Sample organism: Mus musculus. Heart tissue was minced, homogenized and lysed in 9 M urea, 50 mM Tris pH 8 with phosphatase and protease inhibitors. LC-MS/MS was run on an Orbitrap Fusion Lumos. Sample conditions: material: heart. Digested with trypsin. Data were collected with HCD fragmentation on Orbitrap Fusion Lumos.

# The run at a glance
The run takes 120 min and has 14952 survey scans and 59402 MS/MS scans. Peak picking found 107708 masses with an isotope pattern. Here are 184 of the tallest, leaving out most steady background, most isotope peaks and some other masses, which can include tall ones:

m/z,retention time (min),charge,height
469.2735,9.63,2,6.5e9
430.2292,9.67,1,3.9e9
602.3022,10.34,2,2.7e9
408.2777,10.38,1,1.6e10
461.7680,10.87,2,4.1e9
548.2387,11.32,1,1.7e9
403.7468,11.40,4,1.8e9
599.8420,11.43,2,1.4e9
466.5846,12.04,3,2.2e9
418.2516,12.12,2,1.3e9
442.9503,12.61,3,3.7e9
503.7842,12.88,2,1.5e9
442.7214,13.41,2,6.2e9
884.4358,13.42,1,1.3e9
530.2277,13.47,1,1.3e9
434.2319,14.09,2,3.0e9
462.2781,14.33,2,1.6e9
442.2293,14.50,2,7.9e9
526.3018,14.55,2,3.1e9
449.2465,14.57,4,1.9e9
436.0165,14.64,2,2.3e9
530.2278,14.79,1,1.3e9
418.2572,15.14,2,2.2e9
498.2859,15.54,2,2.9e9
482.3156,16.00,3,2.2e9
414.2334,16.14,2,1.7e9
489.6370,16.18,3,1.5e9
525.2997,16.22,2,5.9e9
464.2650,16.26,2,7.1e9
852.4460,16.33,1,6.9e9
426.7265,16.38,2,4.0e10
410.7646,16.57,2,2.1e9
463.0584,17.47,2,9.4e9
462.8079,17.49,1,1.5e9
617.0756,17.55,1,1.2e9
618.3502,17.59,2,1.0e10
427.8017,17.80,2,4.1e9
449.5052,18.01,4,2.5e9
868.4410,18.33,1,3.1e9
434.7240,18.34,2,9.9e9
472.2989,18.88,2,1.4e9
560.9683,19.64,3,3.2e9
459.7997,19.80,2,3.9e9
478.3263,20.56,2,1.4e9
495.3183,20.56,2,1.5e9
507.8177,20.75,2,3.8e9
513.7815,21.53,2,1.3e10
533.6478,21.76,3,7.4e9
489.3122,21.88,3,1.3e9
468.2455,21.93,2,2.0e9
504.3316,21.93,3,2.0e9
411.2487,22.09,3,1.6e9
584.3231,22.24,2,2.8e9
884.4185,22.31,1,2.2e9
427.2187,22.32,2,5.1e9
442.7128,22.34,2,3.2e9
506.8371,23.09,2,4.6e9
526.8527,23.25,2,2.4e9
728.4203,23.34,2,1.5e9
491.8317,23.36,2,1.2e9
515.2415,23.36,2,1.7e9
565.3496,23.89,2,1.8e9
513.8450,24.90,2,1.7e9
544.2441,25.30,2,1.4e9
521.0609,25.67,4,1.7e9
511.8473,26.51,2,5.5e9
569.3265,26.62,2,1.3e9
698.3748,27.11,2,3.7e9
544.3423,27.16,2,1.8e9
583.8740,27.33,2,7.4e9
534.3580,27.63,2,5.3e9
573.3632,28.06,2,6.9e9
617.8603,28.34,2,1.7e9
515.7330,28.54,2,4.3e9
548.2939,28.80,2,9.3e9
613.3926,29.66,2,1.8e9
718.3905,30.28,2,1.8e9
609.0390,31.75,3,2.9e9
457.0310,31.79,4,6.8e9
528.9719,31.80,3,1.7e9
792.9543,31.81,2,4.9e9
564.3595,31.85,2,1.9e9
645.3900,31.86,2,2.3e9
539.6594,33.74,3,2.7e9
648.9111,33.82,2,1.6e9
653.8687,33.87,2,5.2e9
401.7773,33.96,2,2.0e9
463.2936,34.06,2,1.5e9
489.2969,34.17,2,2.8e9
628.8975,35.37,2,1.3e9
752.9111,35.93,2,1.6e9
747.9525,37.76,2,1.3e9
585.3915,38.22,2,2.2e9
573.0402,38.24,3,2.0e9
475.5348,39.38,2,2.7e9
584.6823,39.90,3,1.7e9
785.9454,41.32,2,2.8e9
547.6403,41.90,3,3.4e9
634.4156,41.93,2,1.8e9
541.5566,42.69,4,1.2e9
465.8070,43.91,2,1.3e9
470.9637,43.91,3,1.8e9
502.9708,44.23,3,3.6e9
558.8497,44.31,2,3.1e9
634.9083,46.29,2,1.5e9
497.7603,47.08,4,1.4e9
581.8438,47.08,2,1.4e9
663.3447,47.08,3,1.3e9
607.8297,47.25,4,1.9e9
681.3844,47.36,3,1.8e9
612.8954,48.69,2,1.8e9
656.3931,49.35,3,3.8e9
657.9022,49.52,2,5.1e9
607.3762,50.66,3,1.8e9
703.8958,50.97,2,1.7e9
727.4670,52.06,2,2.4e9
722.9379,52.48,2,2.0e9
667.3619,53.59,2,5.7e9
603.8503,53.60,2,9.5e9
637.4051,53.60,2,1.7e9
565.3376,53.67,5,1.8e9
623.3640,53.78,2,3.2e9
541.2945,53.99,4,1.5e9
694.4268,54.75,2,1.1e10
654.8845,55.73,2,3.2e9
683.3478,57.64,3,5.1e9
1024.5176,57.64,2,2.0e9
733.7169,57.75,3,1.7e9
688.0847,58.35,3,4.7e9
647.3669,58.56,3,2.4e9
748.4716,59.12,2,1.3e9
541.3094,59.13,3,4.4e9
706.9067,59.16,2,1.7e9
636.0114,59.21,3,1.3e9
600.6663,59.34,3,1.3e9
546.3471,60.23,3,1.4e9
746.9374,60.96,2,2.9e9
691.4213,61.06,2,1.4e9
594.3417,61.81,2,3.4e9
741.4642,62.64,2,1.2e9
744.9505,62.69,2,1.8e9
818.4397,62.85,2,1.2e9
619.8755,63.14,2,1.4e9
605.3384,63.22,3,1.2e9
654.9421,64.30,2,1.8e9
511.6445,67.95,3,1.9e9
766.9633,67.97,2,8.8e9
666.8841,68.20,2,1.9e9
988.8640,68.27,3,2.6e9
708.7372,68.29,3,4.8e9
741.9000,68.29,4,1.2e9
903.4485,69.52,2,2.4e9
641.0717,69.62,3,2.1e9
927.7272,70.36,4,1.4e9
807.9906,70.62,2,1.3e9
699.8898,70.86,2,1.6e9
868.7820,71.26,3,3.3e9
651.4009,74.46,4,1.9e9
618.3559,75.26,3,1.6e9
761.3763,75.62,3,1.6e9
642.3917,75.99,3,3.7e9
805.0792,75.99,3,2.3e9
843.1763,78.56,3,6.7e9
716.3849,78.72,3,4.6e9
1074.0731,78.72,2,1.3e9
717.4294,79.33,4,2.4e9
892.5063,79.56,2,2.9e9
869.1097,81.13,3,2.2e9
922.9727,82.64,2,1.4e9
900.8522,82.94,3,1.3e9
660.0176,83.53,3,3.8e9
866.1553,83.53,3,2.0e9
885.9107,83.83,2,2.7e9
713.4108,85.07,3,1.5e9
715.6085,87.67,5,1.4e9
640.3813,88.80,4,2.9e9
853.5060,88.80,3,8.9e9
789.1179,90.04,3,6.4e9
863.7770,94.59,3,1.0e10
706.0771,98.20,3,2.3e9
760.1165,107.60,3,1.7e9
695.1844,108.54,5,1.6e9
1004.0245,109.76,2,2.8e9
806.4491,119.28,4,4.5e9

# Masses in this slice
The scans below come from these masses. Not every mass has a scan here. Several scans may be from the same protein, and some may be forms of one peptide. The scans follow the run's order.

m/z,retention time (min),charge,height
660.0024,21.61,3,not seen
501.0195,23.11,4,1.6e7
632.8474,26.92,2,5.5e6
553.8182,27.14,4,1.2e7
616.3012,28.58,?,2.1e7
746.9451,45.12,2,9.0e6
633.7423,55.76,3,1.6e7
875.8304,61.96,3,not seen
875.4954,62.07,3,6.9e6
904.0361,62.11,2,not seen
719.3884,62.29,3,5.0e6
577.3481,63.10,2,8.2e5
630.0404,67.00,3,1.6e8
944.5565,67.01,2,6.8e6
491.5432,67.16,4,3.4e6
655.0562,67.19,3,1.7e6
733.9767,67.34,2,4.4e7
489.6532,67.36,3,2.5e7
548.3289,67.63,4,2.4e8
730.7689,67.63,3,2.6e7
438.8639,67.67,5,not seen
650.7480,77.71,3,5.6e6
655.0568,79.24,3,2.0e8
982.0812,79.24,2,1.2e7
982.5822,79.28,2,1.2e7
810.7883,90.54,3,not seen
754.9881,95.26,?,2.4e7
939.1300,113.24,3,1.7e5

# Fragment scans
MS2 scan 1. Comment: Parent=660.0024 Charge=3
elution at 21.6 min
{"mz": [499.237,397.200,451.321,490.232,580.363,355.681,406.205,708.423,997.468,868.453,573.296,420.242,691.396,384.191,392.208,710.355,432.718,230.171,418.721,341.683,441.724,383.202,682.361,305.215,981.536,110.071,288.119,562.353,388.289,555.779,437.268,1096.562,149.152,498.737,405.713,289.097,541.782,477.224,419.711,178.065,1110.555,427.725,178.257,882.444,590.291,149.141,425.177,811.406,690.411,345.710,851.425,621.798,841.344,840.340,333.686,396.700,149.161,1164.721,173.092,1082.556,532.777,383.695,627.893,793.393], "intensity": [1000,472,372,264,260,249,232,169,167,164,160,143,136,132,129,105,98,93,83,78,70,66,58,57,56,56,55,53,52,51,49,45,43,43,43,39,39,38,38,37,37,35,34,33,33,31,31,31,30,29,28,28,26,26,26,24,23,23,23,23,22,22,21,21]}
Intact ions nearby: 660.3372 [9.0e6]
Peak annotations:
- y1, 451.321
- y2, 580.363
- y3, 708.423
- y4, 868.453
- y5, 981.536
- y6, 1096.562
- b1, 420.242
- b2, 573.296
- b3, 710.355
- b3^2, 355.681
- b4, 811.406
- b4^2, 406.205
- b5, 882.444
- b5^2, 441.724
- b6, 997.468
- b6^2, 499.237
- b7, 1110.555
- b7^2, 555.779
- y2-H2O, 562.353
- y3-H2O, 690.411
- y3-NH3, 691.396
- y3-H2O^2, 345.710
- y4-NH3, 851.425
- b4-H2O, 793.393
- b4-H2O^2, 397.200
- b5-H2O^2, 432.718
- b6-H2O^2, 490.232
- a3, 682.361
- a7, 1082.556
- internal-TA, 173.092
- internal-TAD, 288.119
- internal-C(+57.02)Q, 289.097
- internal-HTAD, 425.177
- imm. H, 110.071
- intact tag, 305.215
Likeliest peptide: (+304.21)-DH(+15.99)HTADLC(+57.02)QEK(+304.21) [0.90]
Source protein: Protein-glutamine gamma-glutamyltransferase 2 (Tgm2, P21981)

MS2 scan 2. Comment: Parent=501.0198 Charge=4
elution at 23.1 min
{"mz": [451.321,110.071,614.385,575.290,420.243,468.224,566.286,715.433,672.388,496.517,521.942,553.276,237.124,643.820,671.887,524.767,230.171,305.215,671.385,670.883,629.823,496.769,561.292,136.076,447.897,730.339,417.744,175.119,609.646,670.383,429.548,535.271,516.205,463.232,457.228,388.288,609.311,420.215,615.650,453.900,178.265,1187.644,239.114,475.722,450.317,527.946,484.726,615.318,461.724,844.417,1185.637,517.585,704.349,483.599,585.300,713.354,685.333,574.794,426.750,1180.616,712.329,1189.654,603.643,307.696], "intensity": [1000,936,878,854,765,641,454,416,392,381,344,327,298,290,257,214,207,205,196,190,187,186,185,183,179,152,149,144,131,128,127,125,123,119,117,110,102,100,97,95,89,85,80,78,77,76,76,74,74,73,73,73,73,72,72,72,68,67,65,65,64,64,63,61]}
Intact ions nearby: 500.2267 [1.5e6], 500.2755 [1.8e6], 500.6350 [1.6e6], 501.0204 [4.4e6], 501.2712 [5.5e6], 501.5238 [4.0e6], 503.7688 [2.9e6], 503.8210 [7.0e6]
Peak annotations:
- y1, 451.321
- y2, 614.385
- y2^2, 307.696
- y3, 715.433
- y4^2, 426.750
- y10^3, 527.946
- b1, 420.243
- b2, 535.271
- b5^2, 468.224
- b6^2, 524.767
- b7^2, 575.290
- b8^2, 643.820
- b8^3, 429.548
- b9^3, 463.232
- b10^3, 517.585
- y4-H2O^2, 417.744
- b7-H2O^2, 566.286
- b9-H2O^2, 685.333
- p-H2O^4, 496.517
- p-NH3^4, 496.769
- internal-TH, 239.114
- internal-DRED, 516.205
- imm. H, 110.071
- imm. Y, 136.076
- intact tag, 305.215
Likeliest peptide: (+304.21)-DDREDITHTYK(+304.21) [0.99]
Source protein: Protein-glutamine gamma-glutamyltransferase 2 (Tgm2, P21981)

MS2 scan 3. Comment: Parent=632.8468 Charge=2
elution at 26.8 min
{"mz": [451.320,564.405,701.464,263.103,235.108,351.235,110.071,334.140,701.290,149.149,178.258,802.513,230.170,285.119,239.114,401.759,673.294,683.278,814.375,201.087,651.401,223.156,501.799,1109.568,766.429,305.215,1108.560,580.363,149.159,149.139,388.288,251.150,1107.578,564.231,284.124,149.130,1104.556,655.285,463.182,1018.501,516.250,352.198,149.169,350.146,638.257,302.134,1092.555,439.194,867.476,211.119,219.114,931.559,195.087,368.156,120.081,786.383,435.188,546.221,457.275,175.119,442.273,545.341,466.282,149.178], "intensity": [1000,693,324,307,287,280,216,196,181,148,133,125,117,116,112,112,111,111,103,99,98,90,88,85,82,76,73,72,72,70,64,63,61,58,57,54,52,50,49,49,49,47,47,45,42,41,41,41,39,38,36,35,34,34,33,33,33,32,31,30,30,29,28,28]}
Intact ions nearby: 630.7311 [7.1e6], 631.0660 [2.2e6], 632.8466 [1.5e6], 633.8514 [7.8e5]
Peak annotations:
- y1, 451.320
- y2, 564.405
- y3, 701.464
- y4, 802.513
- y4^2, 401.759
- y5, 931.559
- y5^2, 466.282
- y6^2, 501.799
- b2, 263.103
- b3, 334.140
- b4, 463.182
- b5, 564.231
- b6, 701.290
- b7, 814.375
- y5-H2O^2, 457.275
- b5-H2O, 546.221
- b6-H2O, 683.278
- a2, 235.108
- a4, 435.188
- a6, 673.294
- a7, 786.383
- internal-AE, 201.087
- internal-TH-CO, 211.119
- internal-FA, 219.114
- internal-HI-CO, 223.156
- internal-TH, 239.114
- internal-HI, 251.150
- internal-AET-H2O, 284.124
- internal-AET, 302.134
- internal-ETH-H2O, 350.146
- internal-THI, 352.198
- internal-ETH, 368.156
- internal-AETH, 439.194
- imm. H, 110.071
- imm. F, 120.081
- intact tag, 305.215
Likeliest peptide: DFAETHIK(+304.21) [0.99]
Source protein: Leucine-rich PPR motif-containing protein, mitochondrial (Lrpprc, Q6PB66)

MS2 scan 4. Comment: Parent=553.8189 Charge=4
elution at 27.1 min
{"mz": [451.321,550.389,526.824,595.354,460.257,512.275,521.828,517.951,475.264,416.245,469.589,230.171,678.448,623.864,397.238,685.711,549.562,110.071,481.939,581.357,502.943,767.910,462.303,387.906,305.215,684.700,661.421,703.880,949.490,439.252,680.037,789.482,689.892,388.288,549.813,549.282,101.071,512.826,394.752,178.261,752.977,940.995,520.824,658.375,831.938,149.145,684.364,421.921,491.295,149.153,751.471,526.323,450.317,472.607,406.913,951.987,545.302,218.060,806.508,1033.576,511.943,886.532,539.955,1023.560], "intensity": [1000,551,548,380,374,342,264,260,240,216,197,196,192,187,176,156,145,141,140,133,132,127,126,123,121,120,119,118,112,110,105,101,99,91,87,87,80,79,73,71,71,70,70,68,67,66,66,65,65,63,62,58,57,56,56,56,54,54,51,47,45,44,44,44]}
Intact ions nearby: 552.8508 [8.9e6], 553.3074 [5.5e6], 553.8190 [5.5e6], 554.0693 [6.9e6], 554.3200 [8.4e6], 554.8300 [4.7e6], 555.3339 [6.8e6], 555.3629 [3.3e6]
Peak annotations:
- y1, 451.321
- y2, 550.389
- y3, 678.448
- y4, 806.508
- y6, 1023.560
- b1, 491.295
- b2^2, 462.303
- b3^2, 526.824
- b4^2, 595.354
- b4^3, 397.238
- b5^2, 623.864
- b5^3, 416.245
- b6^2, 703.880
- b6^3, 469.589
- b7^2, 767.910
- b8^2, 831.938
- y3-NH3, 661.421
- y4-NH3, 789.482
- y5-NH3^2, 475.264
- p-NH3^4, 549.562
- internal-GC(+57.02), 218.060
- imm. Q, 101.071
- imm. H, 110.071
- intact tag, 305.215
- p-NH3^4 isotope, 549.813
Likeliest peptide: (+304.21)-WK(+304.21)EHGC(+57.02)QQVK(+304.21) [0.99]
Source protein: Protein-glutamine gamma-glutamyltransferase 2 (Tgm2, P21981)

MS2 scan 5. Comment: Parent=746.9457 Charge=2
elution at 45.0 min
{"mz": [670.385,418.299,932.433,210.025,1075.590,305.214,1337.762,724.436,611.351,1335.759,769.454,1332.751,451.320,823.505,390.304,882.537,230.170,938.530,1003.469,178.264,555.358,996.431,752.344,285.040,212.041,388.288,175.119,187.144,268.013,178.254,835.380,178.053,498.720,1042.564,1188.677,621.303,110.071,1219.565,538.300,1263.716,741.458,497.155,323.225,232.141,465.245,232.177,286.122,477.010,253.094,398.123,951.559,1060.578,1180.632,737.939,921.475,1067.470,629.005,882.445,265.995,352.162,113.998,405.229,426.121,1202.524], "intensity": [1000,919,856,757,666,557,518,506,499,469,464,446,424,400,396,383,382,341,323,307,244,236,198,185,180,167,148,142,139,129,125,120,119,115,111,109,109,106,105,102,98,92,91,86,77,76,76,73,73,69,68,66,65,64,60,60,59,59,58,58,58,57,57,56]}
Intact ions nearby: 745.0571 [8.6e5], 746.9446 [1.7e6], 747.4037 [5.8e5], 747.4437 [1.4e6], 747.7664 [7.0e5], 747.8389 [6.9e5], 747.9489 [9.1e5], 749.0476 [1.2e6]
Peak annotations:
- y1, 451.320
- y2, 611.351
- y3, 724.436
- y4, 823.505
- y5, 938.530
- y6, 1075.590
- y6^2, 538.300
- b1, 418.299
- b2, 555.358
- b3, 670.385
- b4, 769.454
- b5, 882.537
- b6, 1042.564
- a1, 390.304
- a4, 741.458
- p-H2O^2, 737.939
- internal-HD, 253.094
- internal-HDV, 352.162
- internal-HDVL, 465.245
- imm. H, 110.071
- intact tag, 305.214
Likeliest peptide: (+304.21)-IHDVLC(+57.02)K(+304.21) [0.99]
Source protein: Leucine-rich PPR motif-containing protein, mitochondrial (Lrpprc, Q6PB66)

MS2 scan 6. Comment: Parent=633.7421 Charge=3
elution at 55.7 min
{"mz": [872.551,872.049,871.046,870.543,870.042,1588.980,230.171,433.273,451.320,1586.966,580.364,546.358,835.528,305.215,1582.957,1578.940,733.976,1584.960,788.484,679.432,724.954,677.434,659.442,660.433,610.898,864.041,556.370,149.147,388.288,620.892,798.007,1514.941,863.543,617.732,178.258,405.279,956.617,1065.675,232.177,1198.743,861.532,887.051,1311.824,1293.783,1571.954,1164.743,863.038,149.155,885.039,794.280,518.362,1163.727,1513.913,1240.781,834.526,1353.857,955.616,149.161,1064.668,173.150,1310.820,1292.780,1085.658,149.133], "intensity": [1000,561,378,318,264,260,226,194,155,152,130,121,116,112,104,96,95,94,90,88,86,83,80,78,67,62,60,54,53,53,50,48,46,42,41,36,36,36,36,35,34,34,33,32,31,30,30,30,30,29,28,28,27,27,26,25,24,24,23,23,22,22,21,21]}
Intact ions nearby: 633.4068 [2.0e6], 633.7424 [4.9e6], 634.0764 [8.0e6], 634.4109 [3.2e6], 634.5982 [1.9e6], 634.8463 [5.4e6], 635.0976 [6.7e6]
Peak annotations:
- y1, 451.320
- y2, 580.364
- y3, 679.432
- y4^2, 556.370
- y5, 1240.781
- y5^2, 620.892
- y6, 1353.857
- y6^2, 677.434
- y7^2, 733.976
- b1, 433.273
- b2, 546.358
- b3, 659.442
- b4, 788.484
- b5^2, 610.898
- b6^2, 660.433
- b7^2, 724.954
- a1, 405.279
- a2, 518.362
- intact tag, 305.215
Likeliest peptide: (+304.21)-QILEK(+304.21)VEK(+304.21) [0.98]
Source protein: Leucine-rich PPR motif-containing protein, mitochondrial (Lrpprc, Q6PB66)

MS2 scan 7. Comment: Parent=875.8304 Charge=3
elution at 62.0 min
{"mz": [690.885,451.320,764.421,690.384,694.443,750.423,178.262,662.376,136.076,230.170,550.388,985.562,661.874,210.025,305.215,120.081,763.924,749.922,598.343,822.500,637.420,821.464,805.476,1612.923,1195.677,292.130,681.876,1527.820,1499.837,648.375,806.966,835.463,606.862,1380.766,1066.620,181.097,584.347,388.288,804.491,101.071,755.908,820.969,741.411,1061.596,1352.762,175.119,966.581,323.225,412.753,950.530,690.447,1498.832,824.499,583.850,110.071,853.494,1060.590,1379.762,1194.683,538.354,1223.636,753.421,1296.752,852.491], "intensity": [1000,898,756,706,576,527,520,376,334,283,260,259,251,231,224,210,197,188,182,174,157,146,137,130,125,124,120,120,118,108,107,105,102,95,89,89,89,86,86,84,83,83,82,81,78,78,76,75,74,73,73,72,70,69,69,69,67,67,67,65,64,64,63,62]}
Peak annotations:
- y1, 451.320
- y2, 550.388
- y3, 637.420
- y4, 694.443
- y5, 822.500
- y6, 985.562
- b3, 753.421
- b4, 852.491
- b6, 1066.620
- b7, 1194.683
- b8^2, 661.874
- b9, 1379.762
- b9^2, 690.384
- b10^2, 763.924
- y5-H2O, 804.491
- y5-NH3, 805.476
- b4-NH3, 835.463
- b9-NH3^2, 681.876
- a4, 824.499
- internal-YQ, 292.130
- imm. Q, 101.071
- imm. F, 120.081
- imm. Y, 136.076
- intact tag, 305.215
- b8^2 isotope, 662.376
- b9^2 isotope, 690.885
- b10^2 isotope, 764.421
- b4 isotope, 853.494
- b7 isotope, 1195.677
- b9 isotope, 1380.766
Likeliest peptide: (+304.21)-REYVLTQQGFIYQGSVK(+304.21) at M+1 [0.99]
Source protein: Protein-glutamine gamma-glutamyltransferase 2 (Tgm2, P21981)

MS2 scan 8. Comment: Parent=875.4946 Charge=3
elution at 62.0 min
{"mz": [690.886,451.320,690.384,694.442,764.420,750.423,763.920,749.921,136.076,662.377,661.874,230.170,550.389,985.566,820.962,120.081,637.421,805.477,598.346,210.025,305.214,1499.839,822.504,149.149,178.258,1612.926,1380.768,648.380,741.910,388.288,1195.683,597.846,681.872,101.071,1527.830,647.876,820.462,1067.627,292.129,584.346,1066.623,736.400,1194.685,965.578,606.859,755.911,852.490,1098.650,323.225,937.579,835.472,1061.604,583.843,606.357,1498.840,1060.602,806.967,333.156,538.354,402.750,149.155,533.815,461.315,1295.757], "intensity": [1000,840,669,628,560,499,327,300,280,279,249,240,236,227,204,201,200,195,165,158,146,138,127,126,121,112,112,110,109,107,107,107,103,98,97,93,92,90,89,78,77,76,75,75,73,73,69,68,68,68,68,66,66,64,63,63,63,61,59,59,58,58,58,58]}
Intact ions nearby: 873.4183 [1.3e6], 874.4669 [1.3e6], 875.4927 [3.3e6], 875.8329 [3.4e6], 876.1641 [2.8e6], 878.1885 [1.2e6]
Peak annotations:
- y1, 451.320
- y2, 550.389
- y3, 637.421
- y4, 694.442
- y5, 822.504
- y6, 985.566
- y7, 1098.650
- b1, 461.315
- b4, 852.490
- b5, 965.578
- b6, 1066.623
- b6^2, 533.815
- b7, 1194.685
- b7^2, 597.846
- b8^2, 661.874
- b9^2, 690.384
- b10^2, 763.920
- b11^2, 820.462
- y5-NH3, 805.477
- y5-H2O^2, 402.750
- b3-NH3, 736.400
- b4-NH3, 835.472
- b9-NH3^2, 681.872
- a5, 937.579
- internal-YQ, 292.129
- internal-QGF, 333.156
- imm. Q, 101.071
- imm. F, 120.081
- imm. Y, 136.076
- intact tag, 305.214
- b8^2 isotope, 662.377
- b9^2 isotope, 690.886
- b10^2 isotope, 764.420
- b6 isotope, 1067.627
- b7 isotope, 1195.683
Likeliest peptide: (+304.21)-REYVLTQQGFIYQGSVK(+304.21) [0.99]
Source protein: Protein-glutamine gamma-glutamyltransferase 2 (Tgm2, P21981)

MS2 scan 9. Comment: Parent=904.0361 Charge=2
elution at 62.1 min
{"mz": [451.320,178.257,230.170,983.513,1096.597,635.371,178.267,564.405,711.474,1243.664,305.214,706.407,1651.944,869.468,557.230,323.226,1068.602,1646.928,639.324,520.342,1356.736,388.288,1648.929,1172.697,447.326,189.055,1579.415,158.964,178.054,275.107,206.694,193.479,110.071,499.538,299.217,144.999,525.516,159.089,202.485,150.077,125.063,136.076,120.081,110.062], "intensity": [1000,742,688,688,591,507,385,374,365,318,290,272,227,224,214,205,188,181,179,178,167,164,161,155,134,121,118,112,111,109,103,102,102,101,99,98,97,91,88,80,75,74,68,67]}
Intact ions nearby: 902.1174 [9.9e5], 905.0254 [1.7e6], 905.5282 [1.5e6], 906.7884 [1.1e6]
Peak annotations:
- y1, 451.320
- y2, 564.405
- y3, 711.474
- y7, 1172.697
- b2, 520.342
- b3, 635.371
- b4, 706.407
- b5, 869.468
- b6, 983.513
- b7, 1096.597
- b8, 1243.664
- a7, 1068.602
- imm. F, 120.081
- imm. Y, 136.076
- intact tag, 305.214
Likeliest peptide: SK(+304.21)DAYNIFLK(+304.21) [0.99]
Source protein: Leucine-rich PPR motif-containing protein, mitochondrial (Lrpprc, Q6PB66)

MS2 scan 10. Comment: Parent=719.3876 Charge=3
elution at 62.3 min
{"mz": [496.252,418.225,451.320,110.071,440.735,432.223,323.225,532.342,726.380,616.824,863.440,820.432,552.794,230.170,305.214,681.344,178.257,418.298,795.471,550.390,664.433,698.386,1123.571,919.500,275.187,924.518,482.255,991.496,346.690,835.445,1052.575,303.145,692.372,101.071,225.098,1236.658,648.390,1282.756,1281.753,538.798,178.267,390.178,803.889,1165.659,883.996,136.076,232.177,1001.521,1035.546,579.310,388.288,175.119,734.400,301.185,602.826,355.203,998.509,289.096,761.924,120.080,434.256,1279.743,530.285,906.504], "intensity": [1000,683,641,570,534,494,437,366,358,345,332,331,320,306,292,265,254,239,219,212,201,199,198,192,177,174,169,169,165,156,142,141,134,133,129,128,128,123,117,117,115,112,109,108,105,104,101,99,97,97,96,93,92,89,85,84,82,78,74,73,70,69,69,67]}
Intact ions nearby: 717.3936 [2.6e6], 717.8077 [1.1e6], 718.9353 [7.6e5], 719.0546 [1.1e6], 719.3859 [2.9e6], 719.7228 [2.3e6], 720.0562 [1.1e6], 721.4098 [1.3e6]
Peak annotations:
- y1, 451.320
- y2, 550.390
- y3, 664.433
- y4, 795.471
- y5, 924.518
- y6, 1052.575
- y7, 1165.659
- b2, 579.310
- b3, 726.380
- b4, 863.440
- b4^2, 432.223
- b5, 991.496
- b5^2, 496.252
- b6^2, 552.794
- b7^2, 616.824
- b8^2, 681.344
- b10^2, 803.889
- y5-H2O, 906.504
- y6-NH3, 1035.546
- a3, 698.386
- a4, 835.445
- imm. Q, 101.071
- imm. H, 110.071
- imm. F, 120.080
- imm. Y, 136.076
- intact tag, 305.214
Likeliest peptide: (+304.21)-Q(-17.03)YFHQLQEMNVK(+304.21) [0.75]
Source protein: Leucine-rich PPR motif-containing protein, mitochondrial (Lrpprc, Q6PB66), if the peptide is right

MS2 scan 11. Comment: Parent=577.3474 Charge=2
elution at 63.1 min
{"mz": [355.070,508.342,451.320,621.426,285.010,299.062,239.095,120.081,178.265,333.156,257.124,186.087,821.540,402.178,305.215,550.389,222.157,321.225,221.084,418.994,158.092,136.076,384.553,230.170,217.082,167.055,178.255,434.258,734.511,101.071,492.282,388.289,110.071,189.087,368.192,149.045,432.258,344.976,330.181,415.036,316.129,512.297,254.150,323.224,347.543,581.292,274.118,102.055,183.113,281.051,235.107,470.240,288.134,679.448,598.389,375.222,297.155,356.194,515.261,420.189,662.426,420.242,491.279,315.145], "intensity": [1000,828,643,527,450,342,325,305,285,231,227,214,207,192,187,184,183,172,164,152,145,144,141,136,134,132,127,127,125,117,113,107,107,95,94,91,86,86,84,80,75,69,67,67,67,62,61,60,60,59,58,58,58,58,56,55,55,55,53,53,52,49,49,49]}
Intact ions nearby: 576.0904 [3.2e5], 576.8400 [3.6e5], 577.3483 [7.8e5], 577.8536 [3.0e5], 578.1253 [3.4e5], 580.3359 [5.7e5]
Peak annotations:
- y1, 451.320
- y2, 508.342
- y3, 621.426
- y4, 734.511
- y5, 821.540
- b2, 186.087
- b3, 333.156
- b4, 420.189
- b3-H2O, 315.145
- b3-NH3, 316.129
- b4-H2O, 402.178
- b5-H2O, 515.261
- a2, 158.092
- imm. F, 120.081
- intact tag, 305.215
Likeliest peptide: NAFSLLGK(+304.21) [0.99]
Source protein: DmX-like protein 1 (Dmxl1, Q6PNC0) (or a close relative)

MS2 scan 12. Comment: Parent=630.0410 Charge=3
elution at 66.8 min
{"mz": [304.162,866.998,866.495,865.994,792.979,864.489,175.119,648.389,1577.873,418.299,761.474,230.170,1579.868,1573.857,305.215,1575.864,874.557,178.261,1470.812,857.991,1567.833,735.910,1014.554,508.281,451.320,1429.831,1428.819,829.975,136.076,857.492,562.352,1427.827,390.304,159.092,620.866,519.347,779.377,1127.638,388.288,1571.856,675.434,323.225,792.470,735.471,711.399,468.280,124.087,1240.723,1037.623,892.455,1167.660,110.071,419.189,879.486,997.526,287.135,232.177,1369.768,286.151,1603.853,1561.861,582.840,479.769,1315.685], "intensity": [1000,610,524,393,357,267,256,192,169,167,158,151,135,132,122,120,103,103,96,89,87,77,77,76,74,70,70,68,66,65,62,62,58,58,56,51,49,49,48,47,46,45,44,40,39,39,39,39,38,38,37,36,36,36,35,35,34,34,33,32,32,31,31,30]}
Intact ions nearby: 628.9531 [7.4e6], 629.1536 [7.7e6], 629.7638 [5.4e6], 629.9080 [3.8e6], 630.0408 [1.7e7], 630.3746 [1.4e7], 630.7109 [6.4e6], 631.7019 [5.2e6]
Peak annotations:
- y1, 175.119
- y2, 304.162
- y3, 419.189
- y5, 1014.554
- y6, 1127.638
- y7, 1240.723
- y7^2, 620.866
- y8, 1369.768
- y9, 1470.812
- y9^2, 735.910
- b1, 418.299
- b2, 519.347
- b3, 648.389
- b4, 761.474
- b5, 874.557
- b6, 1037.623
- b7^2, 735.471
- b8^2, 792.979
- b9^2, 857.492
- y2-H2O, 286.151
- y2-NH3, 287.135
- y5-NH3, 997.526
- a1, 390.304
- internal-YK(+304.21)D, 711.399
- imm. Y, 136.076
- intact tag, 305.215
- b9^2 isotope, 857.991
Likeliest peptide: (+304.21)-ITELLYK(+304.21)DER [0.99]
Source protein: Leucine-rich PPR motif-containing protein, mitochondrial (Lrpprc, Q6PB66)

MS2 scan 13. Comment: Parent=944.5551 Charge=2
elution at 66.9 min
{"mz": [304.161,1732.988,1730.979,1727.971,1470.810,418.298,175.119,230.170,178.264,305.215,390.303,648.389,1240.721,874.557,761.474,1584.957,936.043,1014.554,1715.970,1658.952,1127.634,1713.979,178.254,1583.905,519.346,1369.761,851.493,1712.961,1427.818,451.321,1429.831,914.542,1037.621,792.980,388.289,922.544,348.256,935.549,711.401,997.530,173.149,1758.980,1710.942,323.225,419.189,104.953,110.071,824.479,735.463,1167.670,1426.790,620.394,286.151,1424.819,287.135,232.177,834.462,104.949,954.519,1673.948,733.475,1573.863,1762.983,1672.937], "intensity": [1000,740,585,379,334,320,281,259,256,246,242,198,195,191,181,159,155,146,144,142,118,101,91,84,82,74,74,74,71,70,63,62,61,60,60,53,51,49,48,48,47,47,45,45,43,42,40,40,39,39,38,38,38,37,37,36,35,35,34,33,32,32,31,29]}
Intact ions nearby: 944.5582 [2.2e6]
The same neutral mass as scan 12, at another charge and at about the same time. Shared peaks include that scan's y1, y2, y3, y5, y6, y7, y8 and y9.
Peak annotations:
- y1, 175.119
- y2, 304.161
- y3, 419.189
- y4, 851.493
- y5, 1014.554
- y6, 1127.634
- y7, 1240.721
- y8, 1369.761
- y9, 1470.810
- b1, 418.298
- b2, 519.346
- b3, 648.389
- b4, 761.474
- b5, 874.557
- b6, 1037.621
- b7^2, 735.463
- b8, 1584.957
- b8^2, 792.980
- b9, 1713.979
- y2-H2O, 286.151
- y2-NH3, 287.135
- y4-NH3, 834.462
- y5-NH3, 997.530
- a1, 390.303
- a3, 620.394
- a4, 733.475
- p-H2O^2, 935.549
- p-NH3^2, 936.043
- internal-YK(+304.21)D, 711.401
- internal-LYK(+304.21)D, 824.479
- intact tag, 305.215
Likeliest peptide: (+304.21)-ITELLYK(+304.21)DER [0.99]
Source protein: Leucine-rich PPR motif-containing protein, mitochondrial (Lrpprc, Q6PB66)

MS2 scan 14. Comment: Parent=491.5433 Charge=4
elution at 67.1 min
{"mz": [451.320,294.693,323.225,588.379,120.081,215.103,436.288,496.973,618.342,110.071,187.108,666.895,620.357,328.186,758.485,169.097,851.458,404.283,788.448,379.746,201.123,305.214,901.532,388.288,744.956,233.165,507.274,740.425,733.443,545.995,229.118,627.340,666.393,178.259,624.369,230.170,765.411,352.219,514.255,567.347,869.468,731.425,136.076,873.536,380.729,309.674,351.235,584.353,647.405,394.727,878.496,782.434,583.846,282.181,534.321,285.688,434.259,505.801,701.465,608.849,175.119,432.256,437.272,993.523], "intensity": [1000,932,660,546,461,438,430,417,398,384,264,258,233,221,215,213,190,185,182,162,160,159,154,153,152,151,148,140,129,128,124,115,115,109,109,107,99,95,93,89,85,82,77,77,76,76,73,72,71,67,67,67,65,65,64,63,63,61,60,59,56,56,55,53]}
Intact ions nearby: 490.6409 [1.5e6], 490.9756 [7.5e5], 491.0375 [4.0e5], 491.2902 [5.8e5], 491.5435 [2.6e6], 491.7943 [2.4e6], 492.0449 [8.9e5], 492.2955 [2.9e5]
Peak annotations:
- y1, 451.320
- y2, 588.379
- y2^2, 294.693
- y3, 701.465
- y3^2, 351.235
- y4, 758.485
- y4^2, 379.746
- y5^2, 436.288
- y9^2, 666.393
- b1, 404.283
- y8-H2O^2, 583.846
- imm. H, 110.071
- imm. F, 120.081
- intact tag, 305.214
- y8-H2O^2 isotope, 584.353
Likeliest peptide: (+304.21)-VDLFPTDIGLHK(+304.21) [0.99]
Source protein: Protein-glutamine gamma-glutamyltransferase 2 (Tgm2, P21981)
Probably co-isolated: (+304.21)-SDIIILAMHR (3+, m/z 491.62): y1 175.119, b2 507.274, y4 514.255, b3 620.357, y5 627.340, b4 733.443, y6 740.425

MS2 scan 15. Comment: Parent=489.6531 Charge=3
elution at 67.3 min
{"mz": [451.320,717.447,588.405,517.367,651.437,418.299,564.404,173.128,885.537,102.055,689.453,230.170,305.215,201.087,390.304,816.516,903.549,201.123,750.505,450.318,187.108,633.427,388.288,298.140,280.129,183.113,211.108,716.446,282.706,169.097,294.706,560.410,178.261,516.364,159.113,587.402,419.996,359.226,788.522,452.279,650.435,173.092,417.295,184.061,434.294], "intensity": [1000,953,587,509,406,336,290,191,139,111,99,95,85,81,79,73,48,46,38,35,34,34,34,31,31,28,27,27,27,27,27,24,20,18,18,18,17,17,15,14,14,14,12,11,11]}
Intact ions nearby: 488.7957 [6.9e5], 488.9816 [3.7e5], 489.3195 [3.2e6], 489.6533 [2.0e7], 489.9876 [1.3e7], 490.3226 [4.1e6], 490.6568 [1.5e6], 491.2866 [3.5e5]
Peak annotations:
- y1, 451.320
- y2, 564.404
- y2^2, 282.706
- y3, 651.437
- y4, 750.505
- b1, 418.299
- b2, 517.367
- b3, 588.405
- b4, 717.447
- b5, 816.516
- b6, 903.549
- y1-NH3, 434.294
- y3-H2O, 633.427
- b6-H2O, 885.537
- a1, 390.304
- a3, 560.410
- a4, 689.453
- a5, 788.522
- internal-VS-CO, 159.113
- internal-VS-H2O, 169.097
- internal-AE-CO, 173.092
- internal-SL-CO, 173.128
- internal-SL-H2O, 183.113
- internal-VS, 187.108
- internal-AE, 201.087
- internal-SL, 201.123
- imm. E, 102.055
- intact tag, 305.215
Likeliest peptide: (+304.21)-LVAEVSLK(+304.21) [0.99]
Source protein: Protein-glutamine gamma-glutamyltransferase 2 (Tgm2, P21981)

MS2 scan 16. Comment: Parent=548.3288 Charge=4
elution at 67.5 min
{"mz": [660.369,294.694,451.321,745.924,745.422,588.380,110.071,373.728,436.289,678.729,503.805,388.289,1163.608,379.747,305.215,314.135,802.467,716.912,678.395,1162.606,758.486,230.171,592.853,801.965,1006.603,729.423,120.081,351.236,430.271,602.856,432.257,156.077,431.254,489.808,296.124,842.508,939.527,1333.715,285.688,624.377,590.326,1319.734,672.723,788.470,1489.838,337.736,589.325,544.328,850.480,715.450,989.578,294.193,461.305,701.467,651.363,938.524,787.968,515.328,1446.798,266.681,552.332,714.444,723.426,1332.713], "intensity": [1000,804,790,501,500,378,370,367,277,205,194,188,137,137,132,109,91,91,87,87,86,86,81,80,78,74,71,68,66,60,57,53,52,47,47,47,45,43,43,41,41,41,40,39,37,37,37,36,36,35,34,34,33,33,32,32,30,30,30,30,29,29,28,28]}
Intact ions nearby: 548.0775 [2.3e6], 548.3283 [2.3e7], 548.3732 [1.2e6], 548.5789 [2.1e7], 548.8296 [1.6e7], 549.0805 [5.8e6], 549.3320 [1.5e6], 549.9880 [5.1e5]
Compared with scan 14, the neutral mass is about 227.14 Da heavier. Shared peaks include scan 14's y1, y2, y2^2, y3, y3^2, y4, y4^2 and y5^2.
Peak annotations:
- y1, 451.321
- y2, 588.380
- y2^2, 294.694
- y3, 701.467
- y3^2, 351.236
- y4, 758.486
- y4^2, 379.747
- y5^2, 436.289
- y7^2, 544.328
- y8^2, 592.853
- b2^2, 266.681
- b4^2, 373.728
- b5^2, 430.271
- b6, 1006.603
- b6^2, 503.805
- b7^2, 552.332
- b8^2, 602.856
- b9, 1319.734
- b9^2, 660.369
- b10^2, 716.912
- b11, 1489.838
- b11^2, 745.422
- b12^2, 801.965
- b2-NH3, 515.328
- b4-NH3, 729.423
- b5-NH3, 842.508
- b6-NH3, 989.578
- b9-H2O^2, 651.363
- internal-PTD-H2O, 296.124
- internal-PTD, 314.135
- imm. H, 110.071
- imm. F, 120.081
- intact tag, 305.215
- b11^2 isotope, 745.924
- b12^2 isotope, 802.467
Likeliest peptide: (+304.21)-ARVDLFPTDIGLHK(+304.21) [0.99]
Source protein: Protein-glutamine gamma-glutamyltransferase 2 (Tgm2, P21981)

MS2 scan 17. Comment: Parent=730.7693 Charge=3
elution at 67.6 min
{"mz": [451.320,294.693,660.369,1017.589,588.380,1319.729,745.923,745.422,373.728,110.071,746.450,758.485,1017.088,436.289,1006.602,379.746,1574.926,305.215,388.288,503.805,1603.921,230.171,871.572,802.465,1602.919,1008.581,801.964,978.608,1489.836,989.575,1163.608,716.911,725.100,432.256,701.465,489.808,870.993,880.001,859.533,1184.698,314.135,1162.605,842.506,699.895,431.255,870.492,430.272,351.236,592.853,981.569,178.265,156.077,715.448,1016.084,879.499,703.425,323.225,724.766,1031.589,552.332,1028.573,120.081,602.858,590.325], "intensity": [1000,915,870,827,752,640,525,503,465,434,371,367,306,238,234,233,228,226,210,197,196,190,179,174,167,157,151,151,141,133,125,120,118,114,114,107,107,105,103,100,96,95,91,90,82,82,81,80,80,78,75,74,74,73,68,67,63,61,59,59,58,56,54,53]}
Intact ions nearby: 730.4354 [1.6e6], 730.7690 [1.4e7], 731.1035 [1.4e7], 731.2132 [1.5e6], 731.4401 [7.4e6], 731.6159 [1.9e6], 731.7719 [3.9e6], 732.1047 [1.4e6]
Same neutral mass as scan 16, in a different charge state and at about the same time. Shared peaks include scan 16's y2, y2^2, y3, y3^2, y4, y4^2, y5^2 and y8^2.
Peak annotations:
- y1, 451.320
- y2, 588.380
- y2^2, 294.693
- y3, 701.465
- y3^2, 351.236
- y4, 758.485
- y4^2, 379.746
- y5, 871.572
- y5^2, 436.289
- y8, 1184.698
- y8^2, 592.853
- b4, 746.450
- b4^2, 373.728
- b5, 859.533
- b5^2, 430.272
- b6, 1006.602
- b6^2, 503.805
- b7^2, 552.332
- b8^2, 602.858
- b9, 1319.729
- b9^2, 660.369
- b10^2, 716.911
- b11, 1489.836
- b11^2, 745.422
- b12, 1602.919
- b12^2, 801.964
- b13^2, 870.492
- b5-NH3, 842.506
- b6-NH3, 989.575
- a6, 978.608
- a12, 1574.926
- p-H2O^3, 724.766
- p-NH3^3, 725.100
- internal-PTD, 314.135
- imm. H, 110.071
- imm. F, 120.081
- intact tag, 305.215
- b11^2 isotope, 745.923
- b12^2 isotope, 802.465
- b13^2 isotope, 870.993
- b12 isotope, 1603.921
Likeliest peptide: (+304.21)-ARVDLFPTDIGLHK(+304.21) [0.99]
Source protein: Protein-glutamine gamma-glutamyltransferase 2 (Tgm2, P21981)

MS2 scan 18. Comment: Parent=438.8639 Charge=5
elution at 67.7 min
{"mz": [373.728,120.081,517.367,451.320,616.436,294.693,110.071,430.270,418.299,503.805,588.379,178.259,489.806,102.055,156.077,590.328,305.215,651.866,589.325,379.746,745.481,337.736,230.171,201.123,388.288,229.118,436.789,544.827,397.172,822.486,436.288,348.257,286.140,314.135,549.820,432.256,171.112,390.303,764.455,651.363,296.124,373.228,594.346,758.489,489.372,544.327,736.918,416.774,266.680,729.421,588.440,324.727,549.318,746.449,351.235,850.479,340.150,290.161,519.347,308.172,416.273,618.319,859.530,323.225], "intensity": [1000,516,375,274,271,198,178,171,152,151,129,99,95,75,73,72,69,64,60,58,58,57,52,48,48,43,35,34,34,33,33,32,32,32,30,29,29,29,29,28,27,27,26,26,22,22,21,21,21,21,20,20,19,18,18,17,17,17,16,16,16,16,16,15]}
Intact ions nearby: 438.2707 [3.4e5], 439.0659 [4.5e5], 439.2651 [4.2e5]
The same neutral mass as scan 17, in a different charge state and at about the same time. Recurring here: scan 17's b6^2, y1, y2, y2^2, y3^2, y4, y4^2 and y5^2.
Peak annotations:
- y1, 451.320
- y2, 588.379
- y2^2, 294.693
- y3^2, 351.235
- y4, 758.489
- y4^2, 379.746
- y5^2, 436.288
- y7^2, 544.327
- b2^2, 266.680
- b4, 746.449
- b4^2, 373.728
- b5, 859.530
- b5^2, 430.270
- b6^2, 503.805
- b4-NH3, 729.421
- b8-NH3^2, 594.346
- b9-H2O^2, 651.363
- a1, 348.257
- internal-IG, 171.112
- internal-DL-CO, 201.123
- internal-DL, 229.118
- internal-DIG, 286.140
- internal-PTD-H2O, 296.124
- internal-GLH, 308.172
- internal-PTD, 314.135
- imm. H, 110.071
- imm. F, 120.081
- intact tag, 305.215
- y5^2 isotope, 436.789
Likeliest peptide: (+304.21)-ARVDLFPTDIGLHK(+304.21) [0.99]
Source protein: Protein-glutamine gamma-glutamyltransferase 2 (Tgm2, P21981)

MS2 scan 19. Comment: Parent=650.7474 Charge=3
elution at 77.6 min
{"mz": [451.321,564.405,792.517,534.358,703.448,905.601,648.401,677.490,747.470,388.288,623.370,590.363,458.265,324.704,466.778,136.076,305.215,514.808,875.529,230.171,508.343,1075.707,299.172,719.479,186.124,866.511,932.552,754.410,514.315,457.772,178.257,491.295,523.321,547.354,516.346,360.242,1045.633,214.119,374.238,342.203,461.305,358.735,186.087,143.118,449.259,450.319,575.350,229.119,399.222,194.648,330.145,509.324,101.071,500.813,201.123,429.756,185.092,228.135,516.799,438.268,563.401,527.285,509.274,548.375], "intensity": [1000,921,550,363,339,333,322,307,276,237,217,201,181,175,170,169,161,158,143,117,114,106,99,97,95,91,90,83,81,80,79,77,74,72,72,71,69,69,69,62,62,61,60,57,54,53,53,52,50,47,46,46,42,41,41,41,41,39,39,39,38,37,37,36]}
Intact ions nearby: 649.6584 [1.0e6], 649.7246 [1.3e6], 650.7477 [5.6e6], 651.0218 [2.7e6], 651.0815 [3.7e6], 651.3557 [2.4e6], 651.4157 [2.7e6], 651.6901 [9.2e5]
Peak annotations:
- y1, 451.321
- y2, 564.405
- y3, 677.490
- y4, 792.517
- y5, 905.601
- y7, 1075.707
- b2, 534.358
- b3, 648.401
- b3^2, 324.704
- b4, 747.470
- b4^2, 374.238
- b5, 875.529
- b5^2, 438.268
- b6, 932.552
- b6^2, 466.778
- b7, 1045.633
- b7^2, 523.321
- b2-H2O, 516.346
- b5-NH3^2, 429.756
- b6-H2O^2, 457.772
- b6-NH3^2, 458.265
- b7-H2O^2, 514.315
- b7-NH3^2, 514.808
- a4, 719.479
- internal-QG, 186.087
- internal-NV-CO, 186.124
- internal-ID-CO, 201.123
- internal-NV, 214.119
- internal-VQ, 228.135
- internal-ID, 229.119
- internal-QGI, 299.172
- internal-IID, 342.203
- internal-GIID, 399.222
- internal-K(+304.21)N, 547.354
- imm. Q, 101.071
- intact tag, 305.215
Likeliest peptide: TK(+304.21)NVQGIIDILK(+304.21) [0.99]
Source protein: Leucine-rich PPR motif-containing protein, mitochondrial (Lrpprc, Q6PB66)

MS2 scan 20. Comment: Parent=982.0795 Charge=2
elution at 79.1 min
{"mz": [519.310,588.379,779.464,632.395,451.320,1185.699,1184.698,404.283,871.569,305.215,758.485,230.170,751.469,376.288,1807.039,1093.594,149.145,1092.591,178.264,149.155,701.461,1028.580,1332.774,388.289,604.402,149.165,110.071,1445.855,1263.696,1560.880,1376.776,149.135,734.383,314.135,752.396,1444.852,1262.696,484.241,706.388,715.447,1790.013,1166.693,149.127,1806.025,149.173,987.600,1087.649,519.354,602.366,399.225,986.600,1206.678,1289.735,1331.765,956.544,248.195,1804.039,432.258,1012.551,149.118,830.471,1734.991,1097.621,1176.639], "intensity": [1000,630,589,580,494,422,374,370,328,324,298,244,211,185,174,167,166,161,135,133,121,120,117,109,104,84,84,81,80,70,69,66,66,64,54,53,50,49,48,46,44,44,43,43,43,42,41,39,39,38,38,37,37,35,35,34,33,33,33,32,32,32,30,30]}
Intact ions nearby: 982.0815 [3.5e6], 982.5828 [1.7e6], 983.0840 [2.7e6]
Same neutral mass as scan 14, at another charge, but 12 min later. Recurring here: scan 14's b1, y1, y2, y3 and y4.
Peak annotations:
- y1, 451.320
- y2, 588.379
- y3, 701.461
- y4, 758.485
- y5, 871.569
- y6, 986.600
- y7, 1087.649
- y8, 1184.698
- y9, 1331.765
- y10, 1444.852
- b1, 404.283
- b2, 519.310
- b3, 632.395
- b4, 779.464
- b7, 1092.591
- b9, 1262.696
- y8-H2O, 1166.693
- a1, 376.288
- a3, 604.402
- a4, 751.469
- internal-PTD, 314.135
- internal-DIGL, 399.225
- internal-PTDIG, 484.241
- imm. H, 110.071
- intact tag, 305.215
- y6 isotope, 987.600
- b7 isotope, 1093.594
- y8 isotope, 1185.699
- y10 isotope, 1445.855
Likeliest peptide: (+304.21)-VDLFPTDIGLHK(+304.21) [0.99]
Source protein: Protein-glutamine gamma-glutamyltransferase 2 (Tgm2, P21981)

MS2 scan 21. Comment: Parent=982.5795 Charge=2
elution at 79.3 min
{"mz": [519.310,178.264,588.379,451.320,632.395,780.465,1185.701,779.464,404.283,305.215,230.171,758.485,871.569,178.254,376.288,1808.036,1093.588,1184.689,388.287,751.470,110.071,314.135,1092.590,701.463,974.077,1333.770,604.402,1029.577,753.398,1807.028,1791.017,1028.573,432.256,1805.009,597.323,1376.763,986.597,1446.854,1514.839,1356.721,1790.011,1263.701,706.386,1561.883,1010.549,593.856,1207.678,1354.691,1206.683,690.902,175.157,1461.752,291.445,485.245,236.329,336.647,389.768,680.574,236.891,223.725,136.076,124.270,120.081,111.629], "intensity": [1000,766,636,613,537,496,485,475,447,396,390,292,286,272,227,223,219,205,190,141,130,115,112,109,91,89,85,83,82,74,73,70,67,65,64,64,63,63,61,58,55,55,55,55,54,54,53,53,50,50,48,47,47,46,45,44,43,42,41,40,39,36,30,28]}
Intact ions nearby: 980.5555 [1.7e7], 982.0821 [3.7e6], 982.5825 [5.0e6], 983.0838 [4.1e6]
Peak annotations:
- y1, 451.320
- y2, 588.379
- y3, 701.463
- y4, 758.485
- y5, 871.569
- y6, 986.597
- y8, 1184.689
- b1, 404.283
- b2, 519.310
- b3, 632.395
- b4, 779.464
- b7, 1092.590
- a1, 376.288
- a3, 604.402
- a4, 751.470
- internal-PTD, 314.135
- internal-PTDIGL, 597.323
- imm. H, 110.071
- imm. F, 120.081
- intact tag, 305.215
- b4 isotope, 780.465
- b7 isotope, 1093.588
- y8 isotope, 1185.701
Likeliest peptide: (+304.21)-VDLFPTDIGLHK(+304.21) at M+1 [0.99]
Source protein: Protein-glutamine gamma-glutamyltransferase 2 (Tgm2, P21981)

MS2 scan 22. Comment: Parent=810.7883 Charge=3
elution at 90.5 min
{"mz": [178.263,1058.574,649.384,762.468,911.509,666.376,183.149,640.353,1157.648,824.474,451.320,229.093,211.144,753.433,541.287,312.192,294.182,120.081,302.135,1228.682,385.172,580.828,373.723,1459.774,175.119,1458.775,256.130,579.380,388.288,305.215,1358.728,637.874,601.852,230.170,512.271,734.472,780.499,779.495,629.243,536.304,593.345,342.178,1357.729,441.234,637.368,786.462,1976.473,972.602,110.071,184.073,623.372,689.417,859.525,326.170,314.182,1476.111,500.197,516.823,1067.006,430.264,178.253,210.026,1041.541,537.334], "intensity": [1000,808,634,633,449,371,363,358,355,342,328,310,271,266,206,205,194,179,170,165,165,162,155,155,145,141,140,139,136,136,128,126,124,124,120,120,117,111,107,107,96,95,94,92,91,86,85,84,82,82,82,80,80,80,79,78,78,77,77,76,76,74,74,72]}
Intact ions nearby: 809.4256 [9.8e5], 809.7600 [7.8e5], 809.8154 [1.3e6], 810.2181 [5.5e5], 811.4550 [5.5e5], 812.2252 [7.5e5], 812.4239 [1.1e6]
Peak annotations:
- y1, 175.119
- y5, 541.287
- y6, 640.353
- y7, 753.433
- y8, 824.474
- y9, 911.509
- y10, 1058.574
- y11, 1157.648
- y12, 1228.682
- y13, 1357.729
- y14, 1458.775
- b3, 649.384
- b4, 762.468
- b5, 859.525
- b5^2, 430.264
- b6, 972.602
- b7^2, 537.334
- b8^2, 601.852
- b9^2, 637.368
- y10-NH3, 1041.541
- b8-NH3^2, 593.345
- a4, 734.472
- internal-LP-CO, 183.149
- internal-LP, 211.144
- internal-PIT-H2O, 294.182
- internal-TEA, 302.135
- internal-PIT, 312.192
- internal-DLP, 326.170
- internal-PITE, 441.234
- internal-PITEA, 512.271
- imm. H, 110.071
- imm. F, 120.081
- intact tag, 305.215
- b9^2 isotope, 637.874
- y13 isotope, 1358.728
- y14 isotope, 1459.774
Likeliest peptide: TK(+304.21)DLPITEAVFSALVTGHAR [0.90]
Source protein: Leucine-rich PPR motif-containing protein, mitochondrial (Lrpprc, Q6PB66)

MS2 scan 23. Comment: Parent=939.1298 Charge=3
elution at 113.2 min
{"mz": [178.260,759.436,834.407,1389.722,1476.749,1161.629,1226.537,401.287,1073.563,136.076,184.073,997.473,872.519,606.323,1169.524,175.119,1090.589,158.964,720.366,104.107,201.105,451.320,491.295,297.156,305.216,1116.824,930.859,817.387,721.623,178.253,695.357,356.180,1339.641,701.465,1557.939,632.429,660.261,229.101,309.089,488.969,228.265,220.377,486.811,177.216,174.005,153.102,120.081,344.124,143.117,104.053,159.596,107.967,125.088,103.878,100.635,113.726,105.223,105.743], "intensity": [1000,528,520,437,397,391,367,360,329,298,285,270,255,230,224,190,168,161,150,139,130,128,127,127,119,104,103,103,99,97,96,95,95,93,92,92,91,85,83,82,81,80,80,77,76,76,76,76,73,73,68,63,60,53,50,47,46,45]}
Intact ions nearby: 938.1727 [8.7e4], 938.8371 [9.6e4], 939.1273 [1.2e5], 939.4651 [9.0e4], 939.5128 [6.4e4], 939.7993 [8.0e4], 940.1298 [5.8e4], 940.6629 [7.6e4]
Peak annotations:
- y1, 175.119
- y3, 401.287
- y7, 759.436
- y8, 872.519
- y9, 1090.589
- y10, 1161.629
- y12, 1389.722
- y12^2, 695.357
- y13, 1476.749
- b1, 491.295
- b2, 606.323
- b3, 720.366
- b4, 834.407
- b5, 997.473
- b7, 1169.524
- b8, 1226.537
- y9-NH3, 1073.563
- b4-NH3, 817.387
- internal-PM-CO, 201.105
- internal-PM, 229.101
- imm. M, 104.053
- imm. Y, 136.076
- intact tag, 305.216
Likeliest peptide: (+304.21)-WDNNYGDGISPMAW(+31.99)IGSVDILR [0.90]
Source protein: Protein-glutamine gamma-glutamyltransferase 2 (Tgm2, P21981)

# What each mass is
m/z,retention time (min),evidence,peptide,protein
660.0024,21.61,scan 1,(+304.21)-DH(+15.99)HTADLC(+57.02)QEK(+304.21),Tgm2
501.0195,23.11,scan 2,(+304.21)-DDREDITHTYK(+304.21),Tgm2
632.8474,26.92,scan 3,DFAETHIK(+304.21),Lrpprc
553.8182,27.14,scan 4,(+304.21)-WK(+304.21)EHGC(+57.02)QQVK(+304.21),Tgm2
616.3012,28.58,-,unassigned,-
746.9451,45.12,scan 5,(+304.21)-IHDVLC(+57.02)K(+304.21),Lrpprc
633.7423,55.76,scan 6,(+304.21)-QILEK(+304.21)VEK(+304.21),Lrpprc
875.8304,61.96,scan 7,(+304.21)-REYVLTQQGFIYQGSVK(+304.21) at M+1,Tgm2
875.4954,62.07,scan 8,(+304.21)-REYVLTQQGFIYQGSVK(+304.21),Tgm2
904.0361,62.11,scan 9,SK(+304.21)DAYNIFLK(+304.21),Lrpprc
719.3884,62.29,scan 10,(+304.21)-Q(-17.03)YFHQLQEMNVK(+304.21) (uncertain),"Lrpprc, if the peptide is right"
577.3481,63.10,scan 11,NAFSLLGK(+304.21),Dmxl1 (or a close relative)
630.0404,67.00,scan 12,(+304.21)-ITELLYK(+304.21)DER,Lrpprc
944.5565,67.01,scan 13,(+304.21)-ITELLYK(+304.21)DER,Lrpprc
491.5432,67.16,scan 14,(+304.21)-VDLFPTDIGLHK(+304.21),Tgm2
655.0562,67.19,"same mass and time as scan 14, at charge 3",(+304.21)-VDLFPTDIGLHK(+304.21),Tgm2
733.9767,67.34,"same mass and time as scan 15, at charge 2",(+304.21)-LVAEVSLK(+304.21),Tgm2
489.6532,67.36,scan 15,(+304.21)-LVAEVSLK(+304.21),Tgm2
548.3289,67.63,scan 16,(+304.21)-ARVDLFPTDIGLHK(+304.21),Tgm2
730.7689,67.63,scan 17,(+304.21)-ARVDLFPTDIGLHK(+304.21),Tgm2
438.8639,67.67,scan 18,(+304.21)-ARVDLFPTDIGLHK(+304.21),Tgm2
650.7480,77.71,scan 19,TK(+304.21)NVQGIIDILK(+304.21),Lrpprc
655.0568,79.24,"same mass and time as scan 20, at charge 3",(+304.21)-VDLFPTDIGLHK(+304.21),Tgm2
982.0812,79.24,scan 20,(+304.21)-VDLFPTDIGLHK(+304.21),Tgm2
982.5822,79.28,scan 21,(+304.21)-VDLFPTDIGLHK(+304.21) at M+1,Tgm2
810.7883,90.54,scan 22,TK(+304.21)DLPITEAVFSALVTGHAR,Lrpprc
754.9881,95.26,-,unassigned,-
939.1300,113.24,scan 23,(+304.21)-WDNNYGDGISPMAW(+31.99)IGSVDILR,Tgm2

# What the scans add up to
- Scans 1, 2, 4, 7, 8, 14, 15, 16, 17, 18, 20, 21 and 23: 8 peptides of Protein-glutamine gamma-glutamyltransferase 2 (Tgm2, P21981). These scans cover residues 20-30, 157-173, 241-262, 264-273, 434-444, 602-609 and 649-662 of its 686 residues.
- Scans 3, 5, 6, 9, 12, 13, 19 and 22: 7 peptides of Leucine-rich PPR motif-containing protein, mitochondrial (Lrpprc, Q6PB66). These scans cover residues 224-243, 287-294, 451-462, 559-568, 857-863, 1047-1056 and 1090-1097 of its 1392 residues. Scan 10 may belong here too.